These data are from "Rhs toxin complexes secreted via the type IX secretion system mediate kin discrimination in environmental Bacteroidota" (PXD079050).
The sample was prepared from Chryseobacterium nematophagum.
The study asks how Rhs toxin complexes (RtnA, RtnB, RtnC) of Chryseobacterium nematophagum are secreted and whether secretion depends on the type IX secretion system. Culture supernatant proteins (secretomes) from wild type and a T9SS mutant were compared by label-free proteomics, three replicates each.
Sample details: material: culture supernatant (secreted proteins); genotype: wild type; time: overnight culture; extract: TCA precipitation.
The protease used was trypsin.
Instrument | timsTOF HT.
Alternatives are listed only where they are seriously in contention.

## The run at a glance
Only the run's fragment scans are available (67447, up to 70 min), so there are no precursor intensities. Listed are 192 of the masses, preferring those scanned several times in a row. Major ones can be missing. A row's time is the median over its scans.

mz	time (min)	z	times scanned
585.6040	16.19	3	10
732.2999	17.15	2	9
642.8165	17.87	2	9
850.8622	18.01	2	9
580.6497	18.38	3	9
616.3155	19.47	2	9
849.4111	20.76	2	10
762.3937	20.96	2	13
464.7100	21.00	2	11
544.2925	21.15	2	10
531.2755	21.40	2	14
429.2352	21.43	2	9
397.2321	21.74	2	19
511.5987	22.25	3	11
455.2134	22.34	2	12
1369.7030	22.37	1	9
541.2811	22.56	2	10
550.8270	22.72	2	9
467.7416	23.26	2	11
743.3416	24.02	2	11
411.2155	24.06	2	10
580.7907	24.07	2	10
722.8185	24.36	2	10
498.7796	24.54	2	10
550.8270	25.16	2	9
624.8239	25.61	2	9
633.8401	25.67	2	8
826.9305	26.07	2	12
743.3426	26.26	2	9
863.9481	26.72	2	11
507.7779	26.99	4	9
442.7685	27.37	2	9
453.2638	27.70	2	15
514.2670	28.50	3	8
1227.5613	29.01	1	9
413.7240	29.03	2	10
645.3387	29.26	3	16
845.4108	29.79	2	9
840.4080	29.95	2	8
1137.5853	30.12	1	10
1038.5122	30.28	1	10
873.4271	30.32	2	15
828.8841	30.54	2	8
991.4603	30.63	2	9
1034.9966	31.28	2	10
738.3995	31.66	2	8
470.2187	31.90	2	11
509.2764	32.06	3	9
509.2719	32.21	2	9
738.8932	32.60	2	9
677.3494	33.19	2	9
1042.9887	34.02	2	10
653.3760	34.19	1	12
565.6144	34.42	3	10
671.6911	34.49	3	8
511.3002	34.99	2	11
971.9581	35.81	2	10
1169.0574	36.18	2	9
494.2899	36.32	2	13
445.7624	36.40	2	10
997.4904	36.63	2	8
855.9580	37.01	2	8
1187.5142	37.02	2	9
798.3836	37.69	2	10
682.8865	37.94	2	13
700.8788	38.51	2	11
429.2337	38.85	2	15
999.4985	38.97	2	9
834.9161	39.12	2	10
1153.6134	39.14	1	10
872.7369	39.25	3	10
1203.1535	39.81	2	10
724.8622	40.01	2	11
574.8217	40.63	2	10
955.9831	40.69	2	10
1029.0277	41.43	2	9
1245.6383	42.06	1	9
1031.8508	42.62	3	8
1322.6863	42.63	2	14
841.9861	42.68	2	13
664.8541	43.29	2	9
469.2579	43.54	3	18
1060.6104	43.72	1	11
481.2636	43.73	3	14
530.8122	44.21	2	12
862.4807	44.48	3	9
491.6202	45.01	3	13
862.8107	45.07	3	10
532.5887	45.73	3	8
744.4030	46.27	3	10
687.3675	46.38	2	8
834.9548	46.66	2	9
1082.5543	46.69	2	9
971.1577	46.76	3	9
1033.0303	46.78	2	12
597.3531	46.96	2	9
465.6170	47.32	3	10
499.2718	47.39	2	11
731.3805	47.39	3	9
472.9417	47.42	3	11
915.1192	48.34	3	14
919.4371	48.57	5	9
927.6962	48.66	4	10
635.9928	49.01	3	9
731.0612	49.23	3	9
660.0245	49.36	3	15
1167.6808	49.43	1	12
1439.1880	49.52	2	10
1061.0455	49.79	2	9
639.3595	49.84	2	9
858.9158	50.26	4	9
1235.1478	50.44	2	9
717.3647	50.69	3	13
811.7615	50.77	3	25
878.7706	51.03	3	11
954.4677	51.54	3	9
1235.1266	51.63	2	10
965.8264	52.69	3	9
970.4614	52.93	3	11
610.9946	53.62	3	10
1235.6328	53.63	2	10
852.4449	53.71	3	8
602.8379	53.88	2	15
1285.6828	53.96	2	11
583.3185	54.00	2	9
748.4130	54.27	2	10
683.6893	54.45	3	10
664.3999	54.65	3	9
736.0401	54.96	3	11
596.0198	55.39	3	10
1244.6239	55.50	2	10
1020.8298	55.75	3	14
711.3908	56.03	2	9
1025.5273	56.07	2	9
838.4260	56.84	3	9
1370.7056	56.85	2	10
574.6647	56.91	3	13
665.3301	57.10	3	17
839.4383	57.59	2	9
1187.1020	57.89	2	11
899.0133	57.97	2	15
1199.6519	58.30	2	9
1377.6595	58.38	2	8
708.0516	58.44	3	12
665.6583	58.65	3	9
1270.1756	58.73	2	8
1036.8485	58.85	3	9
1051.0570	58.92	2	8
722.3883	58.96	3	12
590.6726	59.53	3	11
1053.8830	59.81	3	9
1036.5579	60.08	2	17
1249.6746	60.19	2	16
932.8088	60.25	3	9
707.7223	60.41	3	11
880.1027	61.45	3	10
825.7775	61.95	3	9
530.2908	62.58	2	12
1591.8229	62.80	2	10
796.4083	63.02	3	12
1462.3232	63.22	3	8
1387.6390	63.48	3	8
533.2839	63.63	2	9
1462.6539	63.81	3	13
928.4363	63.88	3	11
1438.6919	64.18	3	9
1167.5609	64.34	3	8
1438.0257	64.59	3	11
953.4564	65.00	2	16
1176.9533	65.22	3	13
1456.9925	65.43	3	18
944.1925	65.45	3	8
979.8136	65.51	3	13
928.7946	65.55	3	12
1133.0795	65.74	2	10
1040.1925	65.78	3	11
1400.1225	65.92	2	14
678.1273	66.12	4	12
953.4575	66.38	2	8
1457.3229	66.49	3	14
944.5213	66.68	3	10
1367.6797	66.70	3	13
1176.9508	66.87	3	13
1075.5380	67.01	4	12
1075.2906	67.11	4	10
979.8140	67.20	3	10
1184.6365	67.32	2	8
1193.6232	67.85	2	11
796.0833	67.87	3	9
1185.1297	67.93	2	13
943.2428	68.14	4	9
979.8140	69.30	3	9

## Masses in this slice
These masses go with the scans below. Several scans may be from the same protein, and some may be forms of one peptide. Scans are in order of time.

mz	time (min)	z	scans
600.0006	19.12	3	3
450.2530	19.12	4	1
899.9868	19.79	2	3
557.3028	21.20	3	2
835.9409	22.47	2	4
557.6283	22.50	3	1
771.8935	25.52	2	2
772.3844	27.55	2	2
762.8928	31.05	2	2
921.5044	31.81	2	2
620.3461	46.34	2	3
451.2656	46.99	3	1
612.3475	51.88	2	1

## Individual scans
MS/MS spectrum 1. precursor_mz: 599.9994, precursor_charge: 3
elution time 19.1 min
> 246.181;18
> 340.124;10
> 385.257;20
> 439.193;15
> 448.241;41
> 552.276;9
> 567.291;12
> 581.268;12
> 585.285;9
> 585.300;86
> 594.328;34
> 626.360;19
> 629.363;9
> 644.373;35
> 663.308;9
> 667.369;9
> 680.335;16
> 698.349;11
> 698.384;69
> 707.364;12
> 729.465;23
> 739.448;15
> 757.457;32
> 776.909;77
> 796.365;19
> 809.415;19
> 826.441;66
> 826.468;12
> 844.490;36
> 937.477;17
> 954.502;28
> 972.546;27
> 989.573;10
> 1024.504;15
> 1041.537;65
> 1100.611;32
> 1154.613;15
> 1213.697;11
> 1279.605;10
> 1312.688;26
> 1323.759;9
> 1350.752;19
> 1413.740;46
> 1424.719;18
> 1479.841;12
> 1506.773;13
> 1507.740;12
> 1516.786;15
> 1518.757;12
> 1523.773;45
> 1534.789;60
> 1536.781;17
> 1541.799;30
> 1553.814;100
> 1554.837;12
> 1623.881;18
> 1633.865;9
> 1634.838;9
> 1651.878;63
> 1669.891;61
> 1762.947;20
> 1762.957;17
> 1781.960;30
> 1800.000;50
Rank 1: KKQTGTISQQLHSDVK (99%)
Protein: Lipoprotein (D1632_13195, A0A3M7L8L6)
Peaks accounted for: y2 +VK = 246.181, y4 +SD = 448.241, y5 +H = 585.300, y6 +L = 698.384, y7 +Q = 826.441, y8 +Q = 954.502, y9 +S = 1041.537, y10 +I = 1154.613, y12 +GT = 1312.688, y13 +T = 1413.740, y14 +Q = 1541.799, y15 +K = 1669.891, b3 +KKQ = 385.257, b6 +TGT = 644.373, b7 +I = 757.457, b8 +S = 844.490, b9 +Q = 972.546, b10 +Q = 1100.611, b11 +L = 1213.697, b12 +H = 1350.752, b14^2 +SD = 776.909, b15 +V = 1651.878, y5-18 = 567.291, y7-17 = 809.415, y8-17 = 937.477, y9-17 = 1024.504, y14-18 = 1523.773, b6-18 = 626.360, b7-18 = 739.448, b12-17^2 = 667.369, b14-18 = 1534.789, b15-18 = 1633.865, b15-17 = 1634.838, a7 = 729.465, a15 = 1623.881, p-17^3 = 594.328, int. HSD = 340.124, int. HSDV = 439.193

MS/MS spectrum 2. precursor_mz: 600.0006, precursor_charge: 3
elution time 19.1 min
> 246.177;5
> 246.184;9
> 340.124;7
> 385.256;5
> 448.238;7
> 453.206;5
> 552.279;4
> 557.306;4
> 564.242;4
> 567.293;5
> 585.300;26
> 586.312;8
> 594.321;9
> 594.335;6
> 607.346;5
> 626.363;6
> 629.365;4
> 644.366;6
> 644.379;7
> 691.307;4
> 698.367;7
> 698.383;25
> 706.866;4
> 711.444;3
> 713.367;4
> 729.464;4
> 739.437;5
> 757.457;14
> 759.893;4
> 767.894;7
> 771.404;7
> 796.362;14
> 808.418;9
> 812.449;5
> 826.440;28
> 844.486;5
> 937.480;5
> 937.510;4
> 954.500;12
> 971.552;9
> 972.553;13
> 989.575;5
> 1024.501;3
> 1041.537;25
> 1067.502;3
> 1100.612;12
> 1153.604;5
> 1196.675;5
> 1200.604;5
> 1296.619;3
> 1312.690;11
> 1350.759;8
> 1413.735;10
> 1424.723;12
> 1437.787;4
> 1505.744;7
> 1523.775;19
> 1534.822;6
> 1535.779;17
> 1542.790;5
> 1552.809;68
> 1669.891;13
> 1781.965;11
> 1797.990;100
The same precursor as scan 1 and at about the same time. Recurring here: that scan's y5, y6, y7, y8, y9, y12, y13 and y15.
Rank 1: KKQTGTISQQLHSDVK (99%)
Protein: Lipoprotein (D1632_13195, A0A3M7L8L6)
Peaks accounted for: y2 +VK = 246.184, y4 +SD = 448.238, y5 +H = 585.300, y6 +L = 698.383, y7 +Q = 826.440, y8 +Q = 954.500, y9 +S = 1041.537, y12 +GTI = 1312.690, y13 +T = 1413.735, y14^2 +Q = 771.404, y15 +K = 1669.891, b3 +KKQ = 385.256, b6 +TGT = 644.366, b7 +I = 757.457, b8 +S = 844.486, b9 +Q = 972.553, b10 +Q = 1100.612, b11^2 +L = 607.346, b12 +H = 1350.759, b13 +S = 1437.787, b14 +D = 1552.809, y5-18 = 567.293, y7-18 = 808.418, y8-17 = 937.480, y9-17 = 1024.501, y13-18^2 = 698.367, y14-18 = 1523.775, b6-18 = 626.363, b7-18 = 739.437, b11-17 = 1196.675, b14-18 = 1534.822, b14-17 = 1535.779, b14-18^2 = 767.894, a7 = 729.464, p-17^3 = 594.321, p = 1797.990, int. HSD = 340.124

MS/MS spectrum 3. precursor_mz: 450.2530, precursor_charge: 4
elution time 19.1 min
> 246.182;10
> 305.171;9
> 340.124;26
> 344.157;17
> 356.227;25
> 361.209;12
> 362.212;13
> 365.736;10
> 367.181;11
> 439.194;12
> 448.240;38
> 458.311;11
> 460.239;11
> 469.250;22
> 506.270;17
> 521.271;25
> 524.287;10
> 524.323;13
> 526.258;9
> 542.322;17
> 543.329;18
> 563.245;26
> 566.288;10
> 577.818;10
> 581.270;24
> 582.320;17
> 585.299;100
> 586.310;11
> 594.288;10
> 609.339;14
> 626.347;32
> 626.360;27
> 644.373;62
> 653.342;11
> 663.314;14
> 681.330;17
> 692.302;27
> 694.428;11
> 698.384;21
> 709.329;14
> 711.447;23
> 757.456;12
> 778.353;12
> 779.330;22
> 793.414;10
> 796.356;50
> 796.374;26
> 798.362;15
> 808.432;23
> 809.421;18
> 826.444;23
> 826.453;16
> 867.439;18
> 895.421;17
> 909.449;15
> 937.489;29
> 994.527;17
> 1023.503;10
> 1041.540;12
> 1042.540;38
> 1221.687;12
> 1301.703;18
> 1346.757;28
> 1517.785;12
Same neutral mass as scan 2, in a different charge state and at about the same time. Shared peaks include scan 2's b6, b7, y2, y4, y5, y6, y7 and y9.
Rank 1: KKQTGTISQQLHSDVK (99%)
Protein: Lipoprotein (D1632_13195, A0A3M7L8L6)
Peaks accounted for: y2 +VK = 246.182, y3 +D = 361.209, y4 +S = 448.240, y5 +H = 585.299, y6 +L = 698.384, y7 +Q = 826.444, y9 +SQ = 1041.540, y9^2 = 521.271, y10^2 +I = 577.818, b5 = 543.329, b6 +T = 644.373, b7 +I = 757.456, y7-18 = 808.432, y7-17 = 809.421, b6-18 = 626.360, int. HSD = 340.124, int. SQQ = 344.157, int. HSDV = 439.194

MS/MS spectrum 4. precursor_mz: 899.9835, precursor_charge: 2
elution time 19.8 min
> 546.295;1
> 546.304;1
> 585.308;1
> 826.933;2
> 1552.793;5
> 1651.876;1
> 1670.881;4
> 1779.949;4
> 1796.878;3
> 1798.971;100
Rank 1: KKQTGTISQQLHSDVK selected as M+1 (20%) or KKQ[+0.9840]TGTISQQLHSDVK (10%) or KKQTGTISQ[+0.9840]QLHSDVK (10%) or KKQTGTISQQ[+0.9840]LHSDVK (10%)
Protein: Lipoprotein (D1632_13195, A0A3M7L8L6), if the peptide is right
Peaks accounted for under the best match: y5 = 585.308, b14 = 1552.793, b15 +V = 1651.876, y15-17^2 = 826.933

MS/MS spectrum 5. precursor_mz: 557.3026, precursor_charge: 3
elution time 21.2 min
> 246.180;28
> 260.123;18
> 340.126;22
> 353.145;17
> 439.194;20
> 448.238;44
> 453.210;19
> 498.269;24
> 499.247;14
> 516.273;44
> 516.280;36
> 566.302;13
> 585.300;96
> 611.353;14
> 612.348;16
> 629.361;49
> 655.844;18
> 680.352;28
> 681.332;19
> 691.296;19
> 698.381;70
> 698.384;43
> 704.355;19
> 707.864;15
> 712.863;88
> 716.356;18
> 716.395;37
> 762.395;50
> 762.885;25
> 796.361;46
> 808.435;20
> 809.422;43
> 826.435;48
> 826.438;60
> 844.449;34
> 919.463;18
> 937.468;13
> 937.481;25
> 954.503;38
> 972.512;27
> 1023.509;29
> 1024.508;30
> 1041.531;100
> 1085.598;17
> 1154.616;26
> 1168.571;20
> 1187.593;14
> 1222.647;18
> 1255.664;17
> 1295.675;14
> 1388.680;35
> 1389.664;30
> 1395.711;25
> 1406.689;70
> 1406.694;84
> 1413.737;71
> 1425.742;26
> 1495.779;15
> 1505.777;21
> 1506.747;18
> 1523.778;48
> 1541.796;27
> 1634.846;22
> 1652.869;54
Relative to scan 1, this peptide measures about 128.09 Da lighter. Shared peaks include scan 1's y5, y6, y7, y8, y9, y10, y13 and y14. Moved by the same mass: scan 1's b6 to 516.280 (b5 here), b7 to 629.361 (b6 here), b8 to 716.395 (b7 here), b9 to 844.449 (b8 here), b10 to 972.512 (b9 here).
Rank 1: KQTGTISQQLHSDVK (99%)
Protein: Lipoprotein (D1632_13195, A0A3M7L8L6)
Peaks accounted for: y2 +VK = 246.180, y4 +SD = 448.238, y5 +H = 585.300, y6 +L = 698.384, y7 +Q = 826.438, y8 +Q = 954.503, y9 +S = 1041.531, y10 +I = 1154.616, y11 +T = 1255.664, y13 +TG = 1413.737, y14 +Q = 1541.796, b5 = 516.280, b6 +I = 629.361, b7 +S = 716.395, b8 +Q = 844.449, b9 +Q = 972.512, b10 +L = 1085.598, b11 +H = 1222.647, b13^2 +SD = 712.863, b14 +V = 1523.778, b14^2 = 762.395, y7-18 = 808.435, y7-17 = 809.422, y8-17 = 937.468, y9-17 = 1024.508, y12-17 = 1295.675, y13-18 = 1395.711, y14-17^2 = 762.885, b5-18 = 498.269, b5-17 = 499.247, b6-18 = 611.353, b13-18 = 1406.694, b13-17^2 = 704.355, b14-18 = 1505.777, b14-17 = 1506.747, a14 = 1495.779, int. TGT = 260.123, int. HSD = 340.126, int. HSDV = 439.194, int. LHSD = 453.210

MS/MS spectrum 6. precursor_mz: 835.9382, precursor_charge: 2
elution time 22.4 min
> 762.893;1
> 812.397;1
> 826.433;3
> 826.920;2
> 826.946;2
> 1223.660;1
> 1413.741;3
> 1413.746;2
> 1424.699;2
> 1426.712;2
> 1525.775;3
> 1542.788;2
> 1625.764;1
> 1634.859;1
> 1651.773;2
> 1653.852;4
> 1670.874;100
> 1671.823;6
Relative to scan 5, the neutral mass is about 0.98 Da heavier. Shared peaks include that scan's y13. Moved by the same mass, divided by the ion's charge: that scan's b14^2 to 762.893, y14 to 1542.788.
Rank 1: KQ[+0.9840]TGTISQQLHSDVK (80%)
Protein: Lipoprotein (D1632_13195, A0A3M7L8L6), if the peptide is right
Peaks accounted for: y13 = 1413.741, y14 +Q[+0.9840] = 1542.788, b11 = 1223.660, b14^2 +SDV = 762.893, y14-17 = 1525.775, p-18^2 = 826.946, p = 1670.874

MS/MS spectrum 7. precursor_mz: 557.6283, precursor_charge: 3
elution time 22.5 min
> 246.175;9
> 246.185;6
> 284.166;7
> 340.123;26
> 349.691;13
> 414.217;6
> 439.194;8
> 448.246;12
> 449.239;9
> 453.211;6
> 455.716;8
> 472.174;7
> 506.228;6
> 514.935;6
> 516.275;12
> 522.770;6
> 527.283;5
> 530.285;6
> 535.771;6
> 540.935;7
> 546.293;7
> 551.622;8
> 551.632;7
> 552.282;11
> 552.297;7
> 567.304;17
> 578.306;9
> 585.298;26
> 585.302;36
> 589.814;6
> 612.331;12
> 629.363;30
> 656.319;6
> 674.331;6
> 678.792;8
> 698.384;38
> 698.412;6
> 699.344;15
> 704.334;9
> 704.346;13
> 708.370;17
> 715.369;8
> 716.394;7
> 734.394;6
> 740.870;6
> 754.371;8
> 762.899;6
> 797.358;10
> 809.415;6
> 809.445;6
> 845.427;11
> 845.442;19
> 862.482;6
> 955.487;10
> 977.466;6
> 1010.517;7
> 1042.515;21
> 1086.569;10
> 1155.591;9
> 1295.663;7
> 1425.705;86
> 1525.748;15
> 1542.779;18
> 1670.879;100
Against scan 5, the neutral mass is about 0.98 Da heavier. The peaks in common include scan 5's b5, b6, b7, y2, y4, y5 and y6. Shifted by that mass, divided by the ion's charge: that scan's b8 to 845.442, b10 to 1086.569, b14^2 to 762.899, y8 to 955.487, y9 to 1042.515.
Rank 1: KQTGTISQ[+0.9840]QLHSDVK (80%) or KQTGTISQQ[+0.9840]LHSDVK (15%)
Protein: Lipoprotein (D1632_13195, A0A3M7L8L6)
Peaks accounted for under the best match: y2 +VK = 246.185, y4 +SD = 448.246, y5 +H = 585.298, y6 +L = 698.384, y6^2 = 349.691, y8 +Q[+0.9840]Q = 955.487, y9 +S = 1042.515, y10 +I = 1155.591, y10^2 = 578.306, y14 = 1542.779, y14^3 = 514.935, b5 = 516.275, b6 +I = 629.363, b7 +S = 716.394, b8 +Q[+0.9840] = 845.442, b10 +QL = 1086.569, b11^2 +H = 612.331, b13 +SD = 1425.705, b14^2 +V = 762.899, y7-17 = 809.415, y12-18 = 1295.663, y13-17^2 = 699.344, y14-17 = 1525.748, b8-18^2 = 414.217, b13-18^2 = 704.346, b14-17^2 = 754.371, p-18^3 = 551.622, p = 1670.879, int. HSD = 340.123, int. HSDV = 439.194, int. LHSD = 453.211

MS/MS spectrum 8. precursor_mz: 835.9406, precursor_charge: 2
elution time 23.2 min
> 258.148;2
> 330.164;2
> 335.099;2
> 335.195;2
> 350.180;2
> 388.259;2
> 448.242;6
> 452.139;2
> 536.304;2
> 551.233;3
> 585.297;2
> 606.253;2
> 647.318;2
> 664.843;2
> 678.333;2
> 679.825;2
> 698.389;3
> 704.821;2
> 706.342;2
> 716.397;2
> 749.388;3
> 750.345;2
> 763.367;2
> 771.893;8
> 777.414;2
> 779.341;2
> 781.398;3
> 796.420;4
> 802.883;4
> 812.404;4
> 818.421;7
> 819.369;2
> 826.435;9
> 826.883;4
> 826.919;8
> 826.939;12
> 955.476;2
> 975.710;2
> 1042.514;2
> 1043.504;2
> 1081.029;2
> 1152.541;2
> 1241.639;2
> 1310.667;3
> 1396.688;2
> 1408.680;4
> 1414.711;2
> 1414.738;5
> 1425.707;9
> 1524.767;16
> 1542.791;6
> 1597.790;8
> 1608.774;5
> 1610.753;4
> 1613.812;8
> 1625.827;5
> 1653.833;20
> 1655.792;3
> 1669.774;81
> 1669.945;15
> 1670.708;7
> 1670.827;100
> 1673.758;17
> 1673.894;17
Compared with scan 5, the neutral mass is about 0.98 Da heavier. The peaks in common include scan 5's b7, y4, y5, y6 and y7. Moved by the same mass: that scan's b14 to 1524.767, y8 to 955.476, y9 to 1042.514, y13 to 1414.711, y14 to 1542.791.
Rank 1: KQTGTISQ[+0.9840]QLHSDVK (80%) or KQTGTISQQ[+0.9840]LHSDVK (20%)
Protein: Lipoprotein (D1632_13195, A0A3M7L8L6)
Peaks accounted for under the best match: y4 = 448.242, y5 +H = 585.297, y6 +L = 698.389, y7 +Q = 826.435, y8 +Q[+0.9840] = 955.476, y9 +S = 1042.514, y13 = 1414.711, y14 +Q = 1542.791, y14^2 = 771.893, b7 = 716.397, b12 = 1310.667, b13 +D = 1425.707, b14 +V = 1524.767, y13-18 = 1396.688, y14-17^2 = 763.367, b7-17^2 = 350.180, b12-17^2 = 647.318, b13-17 = 1408.680, p-18^2 = 826.939, int. ISQ[+0.9840] = 330.164

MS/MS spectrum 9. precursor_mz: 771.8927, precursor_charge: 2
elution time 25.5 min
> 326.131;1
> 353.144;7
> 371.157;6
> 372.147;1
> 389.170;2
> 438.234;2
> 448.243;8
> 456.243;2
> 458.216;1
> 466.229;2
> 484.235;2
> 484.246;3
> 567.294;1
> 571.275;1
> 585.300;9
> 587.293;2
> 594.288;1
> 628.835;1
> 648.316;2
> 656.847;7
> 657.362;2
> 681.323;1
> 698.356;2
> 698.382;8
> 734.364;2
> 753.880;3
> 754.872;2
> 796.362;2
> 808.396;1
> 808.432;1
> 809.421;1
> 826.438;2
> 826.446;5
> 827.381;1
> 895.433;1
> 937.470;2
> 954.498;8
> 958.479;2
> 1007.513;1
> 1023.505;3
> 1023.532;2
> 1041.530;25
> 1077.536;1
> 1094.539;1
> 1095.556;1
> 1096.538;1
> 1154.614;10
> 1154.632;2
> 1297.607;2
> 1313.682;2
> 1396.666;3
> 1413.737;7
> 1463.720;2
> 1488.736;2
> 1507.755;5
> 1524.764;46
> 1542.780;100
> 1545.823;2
Against scan 5, the neutral mass is about 127.12 Da lighter. Recurring here: that scan's y4, y5, y6, y7, y8, y9, y10 and y13. Shifted by that mass: scan 5's b5 to 389.170 (b4 here), b10 to 958.479 (b9 here), b11 to 1095.556 (b10 here), b14 to 1396.666 (b13 here).
Rank 1: Q[+0.9840]TGTISQQLHSDVK (99%)
Protein: Lipoprotein (D1632_13195, A0A3M7L8L6)
Peaks accounted for: y4 = 448.243, y5 +H = 585.300, y6 +L = 698.382, y7 +Q = 826.438, y8 +Q = 954.498, y9 +S = 1041.530, y10 +I = 1154.614, y12^2 +GT = 656.847, y13 +T = 1413.737, b4 = 389.170, b9 = 958.479, b10 +H = 1095.556, b12 +SD = 1297.607, b13 +V = 1396.666, y5-18 = 567.294, y7-18 = 808.432, y7-17 = 809.421, y8-17 = 937.470, y9-18 = 1023.532, y13-18^2 = 698.356, b4-18 = 371.157, b4-17 = 372.147, b5-18 = 484.235, b6-18 = 571.275, b8-18 = 827.381, b10-18 = 1077.536, p = 1542.780

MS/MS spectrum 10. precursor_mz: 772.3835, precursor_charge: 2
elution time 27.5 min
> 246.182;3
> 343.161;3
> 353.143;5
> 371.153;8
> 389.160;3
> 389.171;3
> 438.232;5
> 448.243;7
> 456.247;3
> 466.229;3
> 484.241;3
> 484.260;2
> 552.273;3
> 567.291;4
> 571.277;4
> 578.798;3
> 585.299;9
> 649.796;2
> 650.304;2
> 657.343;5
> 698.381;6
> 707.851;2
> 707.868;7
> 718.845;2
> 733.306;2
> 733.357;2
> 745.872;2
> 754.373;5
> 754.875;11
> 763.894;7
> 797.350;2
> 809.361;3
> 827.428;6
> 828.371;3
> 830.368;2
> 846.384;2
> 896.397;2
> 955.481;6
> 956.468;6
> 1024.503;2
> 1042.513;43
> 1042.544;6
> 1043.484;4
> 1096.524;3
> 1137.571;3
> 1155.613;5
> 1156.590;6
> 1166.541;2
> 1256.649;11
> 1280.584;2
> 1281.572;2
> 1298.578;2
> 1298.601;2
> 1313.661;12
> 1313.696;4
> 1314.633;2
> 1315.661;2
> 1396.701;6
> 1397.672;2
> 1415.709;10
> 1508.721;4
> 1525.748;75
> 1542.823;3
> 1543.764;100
Compared with scan 9, the neutral mass is about 0.98 Da heavier. Recurring here: scan 9's b4, y4, y5 and y6. Moved by the same mass: scan 9's b10 to 1096.524, b12 to 1298.578, b13 to 1397.672, y7 to 827.428, y8 to 955.481.
Rank 1: Q[+0.9840]TGTISQQ[+0.9840]LHSDVK (95%)
Protein: Lipoprotein (D1632_13195, A0A3M7L8L6)
Peaks accounted for: y2 +VK = 246.182, y4 +SD = 448.243, y5 +H = 585.299, y6 +L = 698.381, y7 +Q[+0.9840] = 827.428, y8 +Q = 955.481, y9 +S = 1042.513, y10 +I = 1155.613, y11 +T = 1256.649, y12 +G = 1313.661, y12^2 = 657.343, y13^2 +T = 707.868, b4 = 389.171, b8 = 846.384, b10 +LH = 1096.524, b12 +SD = 1298.578, b12^2 = 649.796, b13 +V = 1397.672, y5-18 = 567.291, y9-18 = 1024.503, y10-18 = 1137.571, y13-18 = 1396.701, b4-18 = 371.153, b5-18 = 484.241, b6-18 = 571.277, b8-18 = 828.371, b11-17 = 1166.541, b12-18 = 1280.584, b12-17 = 1281.572, p = 1543.764, b12^2 isotope = 650.304

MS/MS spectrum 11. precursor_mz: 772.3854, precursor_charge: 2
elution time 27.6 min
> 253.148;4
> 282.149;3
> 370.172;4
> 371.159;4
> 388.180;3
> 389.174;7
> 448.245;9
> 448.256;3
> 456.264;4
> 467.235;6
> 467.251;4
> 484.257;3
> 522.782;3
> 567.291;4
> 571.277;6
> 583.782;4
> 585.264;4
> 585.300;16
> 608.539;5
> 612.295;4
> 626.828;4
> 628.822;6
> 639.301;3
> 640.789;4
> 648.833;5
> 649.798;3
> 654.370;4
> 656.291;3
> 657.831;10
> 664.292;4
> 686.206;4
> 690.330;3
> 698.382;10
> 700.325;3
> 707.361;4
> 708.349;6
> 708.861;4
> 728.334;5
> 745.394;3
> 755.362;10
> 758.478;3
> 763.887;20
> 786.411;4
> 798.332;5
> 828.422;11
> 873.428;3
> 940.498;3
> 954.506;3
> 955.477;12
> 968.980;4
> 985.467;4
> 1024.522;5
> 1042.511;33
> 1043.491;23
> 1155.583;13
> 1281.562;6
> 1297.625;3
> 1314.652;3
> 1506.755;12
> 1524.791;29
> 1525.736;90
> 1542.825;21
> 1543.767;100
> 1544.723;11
Rank 1: unassigned

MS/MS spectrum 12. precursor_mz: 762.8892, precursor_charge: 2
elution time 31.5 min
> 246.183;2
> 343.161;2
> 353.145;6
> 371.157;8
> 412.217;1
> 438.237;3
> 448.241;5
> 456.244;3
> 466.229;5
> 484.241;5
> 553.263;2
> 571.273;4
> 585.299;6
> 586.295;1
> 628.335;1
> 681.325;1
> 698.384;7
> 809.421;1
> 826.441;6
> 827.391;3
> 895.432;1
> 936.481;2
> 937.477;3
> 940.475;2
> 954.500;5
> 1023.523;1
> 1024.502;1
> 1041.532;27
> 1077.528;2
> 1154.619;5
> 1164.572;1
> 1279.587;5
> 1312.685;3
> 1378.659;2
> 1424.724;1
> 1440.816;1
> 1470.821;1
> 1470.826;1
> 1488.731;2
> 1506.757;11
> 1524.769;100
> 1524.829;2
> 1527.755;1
Against scan 9, this peptide measures about 18.01 Da lighter. Shared peaks include scan 9's y4, y5, y6, y7, y8, y9 and y10. Shifted by that mass: that scan's b4 to 371.157, b9 to 940.475, b10 to 1077.528, b12 to 1279.587, b13 to 1378.659.
Rank 1: [-17.0265]-QTGTISQQLHSDVK (99%)
Protein: Lipoprotein (D1632_13195, A0A3M7L8L6)
Peaks accounted for: y2 +VK = 246.183, y4 +SD = 448.241, y5 +H = 585.299, y6 +L = 698.384, y7 +Q = 826.441, y8 +Q = 954.500, y9 +S = 1041.532, y10 +I = 1154.619, y11^2 +T = 628.335, y12 +G = 1312.685, b4 = 371.157, b5 +I = 484.241, b6 +S = 571.273, b8 +QQ = 827.391, b9 +L = 940.475, b10 +H = 1077.528, b11 +S = 1164.572, b12 +D = 1279.587, b13 +V = 1378.659, y7-17 = 809.421, y8-17 = 937.477, y9-18 = 1023.523, y9-17 = 1024.502, b4-18 = 353.145, b5-18 = 466.229, b6-18 = 553.263, b7-18 = 681.325, a4 = 343.161, a5 = 456.244, p = 1524.769

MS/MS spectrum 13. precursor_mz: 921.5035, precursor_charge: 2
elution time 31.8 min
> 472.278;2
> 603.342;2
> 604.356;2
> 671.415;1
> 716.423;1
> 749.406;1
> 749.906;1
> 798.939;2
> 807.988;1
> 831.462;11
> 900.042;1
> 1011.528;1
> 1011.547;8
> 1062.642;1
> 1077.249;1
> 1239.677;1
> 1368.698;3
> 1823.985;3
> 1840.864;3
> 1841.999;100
Rank 1: VFVKELDPNEKAPDIK (90%)
Protein: Lipoprotein (D1632_13195, A0A3M7L8L6)
Peaks accounted for: y4 = 472.278, y6 +KA = 671.415, y9 +PNE = 1011.547, y11 +LD = 1239.677, y12 +E = 1368.698, b5 = 603.342, b6 +L = 716.423, b7 +D = 831.462, p = 1841.999

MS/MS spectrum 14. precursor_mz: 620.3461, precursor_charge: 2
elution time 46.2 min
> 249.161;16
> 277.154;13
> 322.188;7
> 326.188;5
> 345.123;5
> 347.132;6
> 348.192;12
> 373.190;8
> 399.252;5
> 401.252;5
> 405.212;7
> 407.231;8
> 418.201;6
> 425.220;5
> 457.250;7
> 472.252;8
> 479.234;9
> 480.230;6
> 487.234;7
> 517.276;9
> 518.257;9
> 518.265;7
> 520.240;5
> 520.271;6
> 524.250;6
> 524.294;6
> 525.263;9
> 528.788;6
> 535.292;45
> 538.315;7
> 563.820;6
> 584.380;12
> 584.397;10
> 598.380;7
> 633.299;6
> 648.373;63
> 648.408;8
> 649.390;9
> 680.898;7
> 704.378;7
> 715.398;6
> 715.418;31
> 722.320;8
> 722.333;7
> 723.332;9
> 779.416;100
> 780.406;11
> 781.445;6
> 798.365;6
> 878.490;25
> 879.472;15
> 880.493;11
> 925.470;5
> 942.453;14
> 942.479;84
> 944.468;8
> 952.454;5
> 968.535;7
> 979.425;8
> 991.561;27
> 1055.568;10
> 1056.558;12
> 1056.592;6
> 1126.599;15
Rank 1: IAIYMIQM[+15.9949]IK (99%)
Protein: Lipoprotein (D1632_13195, A0A3M7L8L6)
Peaks accounted for: y3 +M[+15.9949]IK = 407.231, y4 +Q = 535.292, y5 +I = 648.373, y6 +M = 779.416, y7 +Y = 942.479, y8 +I = 1055.568, y9 +A = 1126.599, y4-17 = 518.265, y5-64 = 584.380, y6-64 = 715.418, y8-64 = 991.561, int. IY-28 = 249.161, int. IY = 277.154, int. AIY = 348.192, int. MIQ = 373.190, int. AIYM = 479.234

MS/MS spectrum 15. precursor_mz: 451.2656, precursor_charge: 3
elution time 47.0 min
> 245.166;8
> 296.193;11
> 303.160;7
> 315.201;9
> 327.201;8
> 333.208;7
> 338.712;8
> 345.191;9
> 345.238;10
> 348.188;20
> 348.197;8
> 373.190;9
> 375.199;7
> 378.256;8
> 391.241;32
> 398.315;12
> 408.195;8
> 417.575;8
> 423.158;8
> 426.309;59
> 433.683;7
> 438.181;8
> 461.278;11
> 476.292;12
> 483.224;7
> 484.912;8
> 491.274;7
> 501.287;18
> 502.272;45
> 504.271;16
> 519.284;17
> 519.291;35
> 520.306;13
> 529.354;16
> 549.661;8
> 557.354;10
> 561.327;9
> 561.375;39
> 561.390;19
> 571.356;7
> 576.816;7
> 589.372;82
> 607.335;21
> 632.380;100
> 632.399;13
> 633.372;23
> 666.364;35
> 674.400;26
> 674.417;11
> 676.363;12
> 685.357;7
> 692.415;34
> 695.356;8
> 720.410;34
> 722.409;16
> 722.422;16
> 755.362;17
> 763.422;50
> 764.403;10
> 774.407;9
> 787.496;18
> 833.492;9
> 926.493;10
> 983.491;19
Rank 1: KIAIYMIQMIK (99%)
Protein: Lipoprotein (D1632_13195, A0A3M7L8L6)
Peaks accounted for: y3 +MIK = 391.241, y4 +Q = 519.291, y5 +I = 632.380, y6 +M = 763.422, y7 +Y = 926.493, b4 = 426.309, b5 +Y = 589.372, b6 +M = 720.410, b7 +I = 833.492, y4-18 = 501.287, y4-17 = 502.272, b3-17 = 296.193, b5-18 = 571.356, a4 = 398.315, a5 = 561.375, a6 = 692.415, int. MIQ = 373.190, int. IYM = 408.195, int. IAIY = 461.278

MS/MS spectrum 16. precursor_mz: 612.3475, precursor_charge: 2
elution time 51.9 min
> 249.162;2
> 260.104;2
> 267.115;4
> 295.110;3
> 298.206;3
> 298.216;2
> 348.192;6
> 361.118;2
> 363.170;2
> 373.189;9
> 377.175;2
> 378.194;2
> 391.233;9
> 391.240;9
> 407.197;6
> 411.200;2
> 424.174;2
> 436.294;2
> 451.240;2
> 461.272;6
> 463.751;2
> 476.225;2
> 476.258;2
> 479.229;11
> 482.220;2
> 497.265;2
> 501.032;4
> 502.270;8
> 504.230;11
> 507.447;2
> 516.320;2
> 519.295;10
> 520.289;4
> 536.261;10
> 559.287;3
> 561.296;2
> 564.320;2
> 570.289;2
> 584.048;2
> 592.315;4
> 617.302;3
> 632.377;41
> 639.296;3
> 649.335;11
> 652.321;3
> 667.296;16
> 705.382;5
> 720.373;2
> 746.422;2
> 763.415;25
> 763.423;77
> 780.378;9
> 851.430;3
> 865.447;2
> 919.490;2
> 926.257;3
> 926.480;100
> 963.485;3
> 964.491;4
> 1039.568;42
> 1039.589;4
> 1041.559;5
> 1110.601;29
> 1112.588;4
Compared with scan 14, this peptide measures about 16.00 Da lighter. Moved by the same mass: scan 14's y3 to 391.240, y4 to 519.295, y5 to 632.377, y6 to 763.423, y7 to 926.480.
Rank 1: IAIYMIQMIK (99%)
Protein: Lipoprotein (D1632_13195, A0A3M7L8L6)
Peaks accounted for: y3 +MIK = 391.240, y4 +Q = 519.295, y5 +I = 632.377, y6 +M = 763.423, y7 +Y = 926.480, y7^2 = 463.751, y8 +I = 1039.568, y8^2 = 520.289, y9 +A = 1110.601, b3 +IAI = 298.216, b4 +Y = 461.272, b5 +M = 592.315, b8 +IQM = 964.491, y4-17 = 502.270, a5 = 564.320, int. QM = 260.104, int. YM-28 = 267.115, int. YM = 295.110, int. AIY = 348.192, int. MIQ = 373.189, int. AIYM = 479.229, int. MIQM = 504.230

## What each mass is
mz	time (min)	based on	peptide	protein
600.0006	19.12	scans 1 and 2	KKQTGTISQQLHSDVK	Lipoprotein (A0A3M7L8L6)
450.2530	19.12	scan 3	KKQTGTISQQLHSDVK	Lipoprotein (A0A3M7L8L6)
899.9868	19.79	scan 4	KKQTGTISQQLHSDVK selected as M+1 (only a guess)	Lipoprotein (A0A3M7L8L6), if the peptide is right
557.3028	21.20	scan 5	KQTGTISQQLHSDVK	Lipoprotein (A0A3M7L8L6)
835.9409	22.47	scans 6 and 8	KQ[+0.9840]TGTISQQLHSDVK (uncertain)	Lipoprotein (A0A3M7L8L6), if the peptide is right
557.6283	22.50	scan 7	KQTGTISQ[+0.9840]QLHSDVK (site uncertain)	Lipoprotein (A0A3M7L8L6)
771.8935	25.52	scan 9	Q[+0.9840]TGTISQQLHSDVK	Lipoprotein (A0A3M7L8L6)
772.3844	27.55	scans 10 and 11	Q[+0.9840]TGTISQQ[+0.9840]LHSDVK	Lipoprotein (A0A3M7L8L6)
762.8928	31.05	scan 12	[-17.0265]-QTGTISQQLHSDVK	Lipoprotein (A0A3M7L8L6)
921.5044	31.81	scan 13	VFVKELDPNEKAPDIK	Lipoprotein (A0A3M7L8L6)
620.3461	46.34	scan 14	IAIYMIQM[+15.9949]IK	Lipoprotein (A0A3M7L8L6)
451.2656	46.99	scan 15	KIAIYMIQMIK	Lipoprotein (A0A3M7L8L6)
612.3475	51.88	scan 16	IAIYMIQMIK	Lipoprotein (A0A3M7L8L6)

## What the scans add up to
- Scans 1, 2, 3, 5, 7, 8, 9, 10, 12, 13, 14, 15 and 16: 6 peptides of Lipoprotein (D1632_13195, A0A3M7L8L6). These scans cover residues 252-262 and 306-337 of its 344 residues. Scans 4 and 6 may belong here too.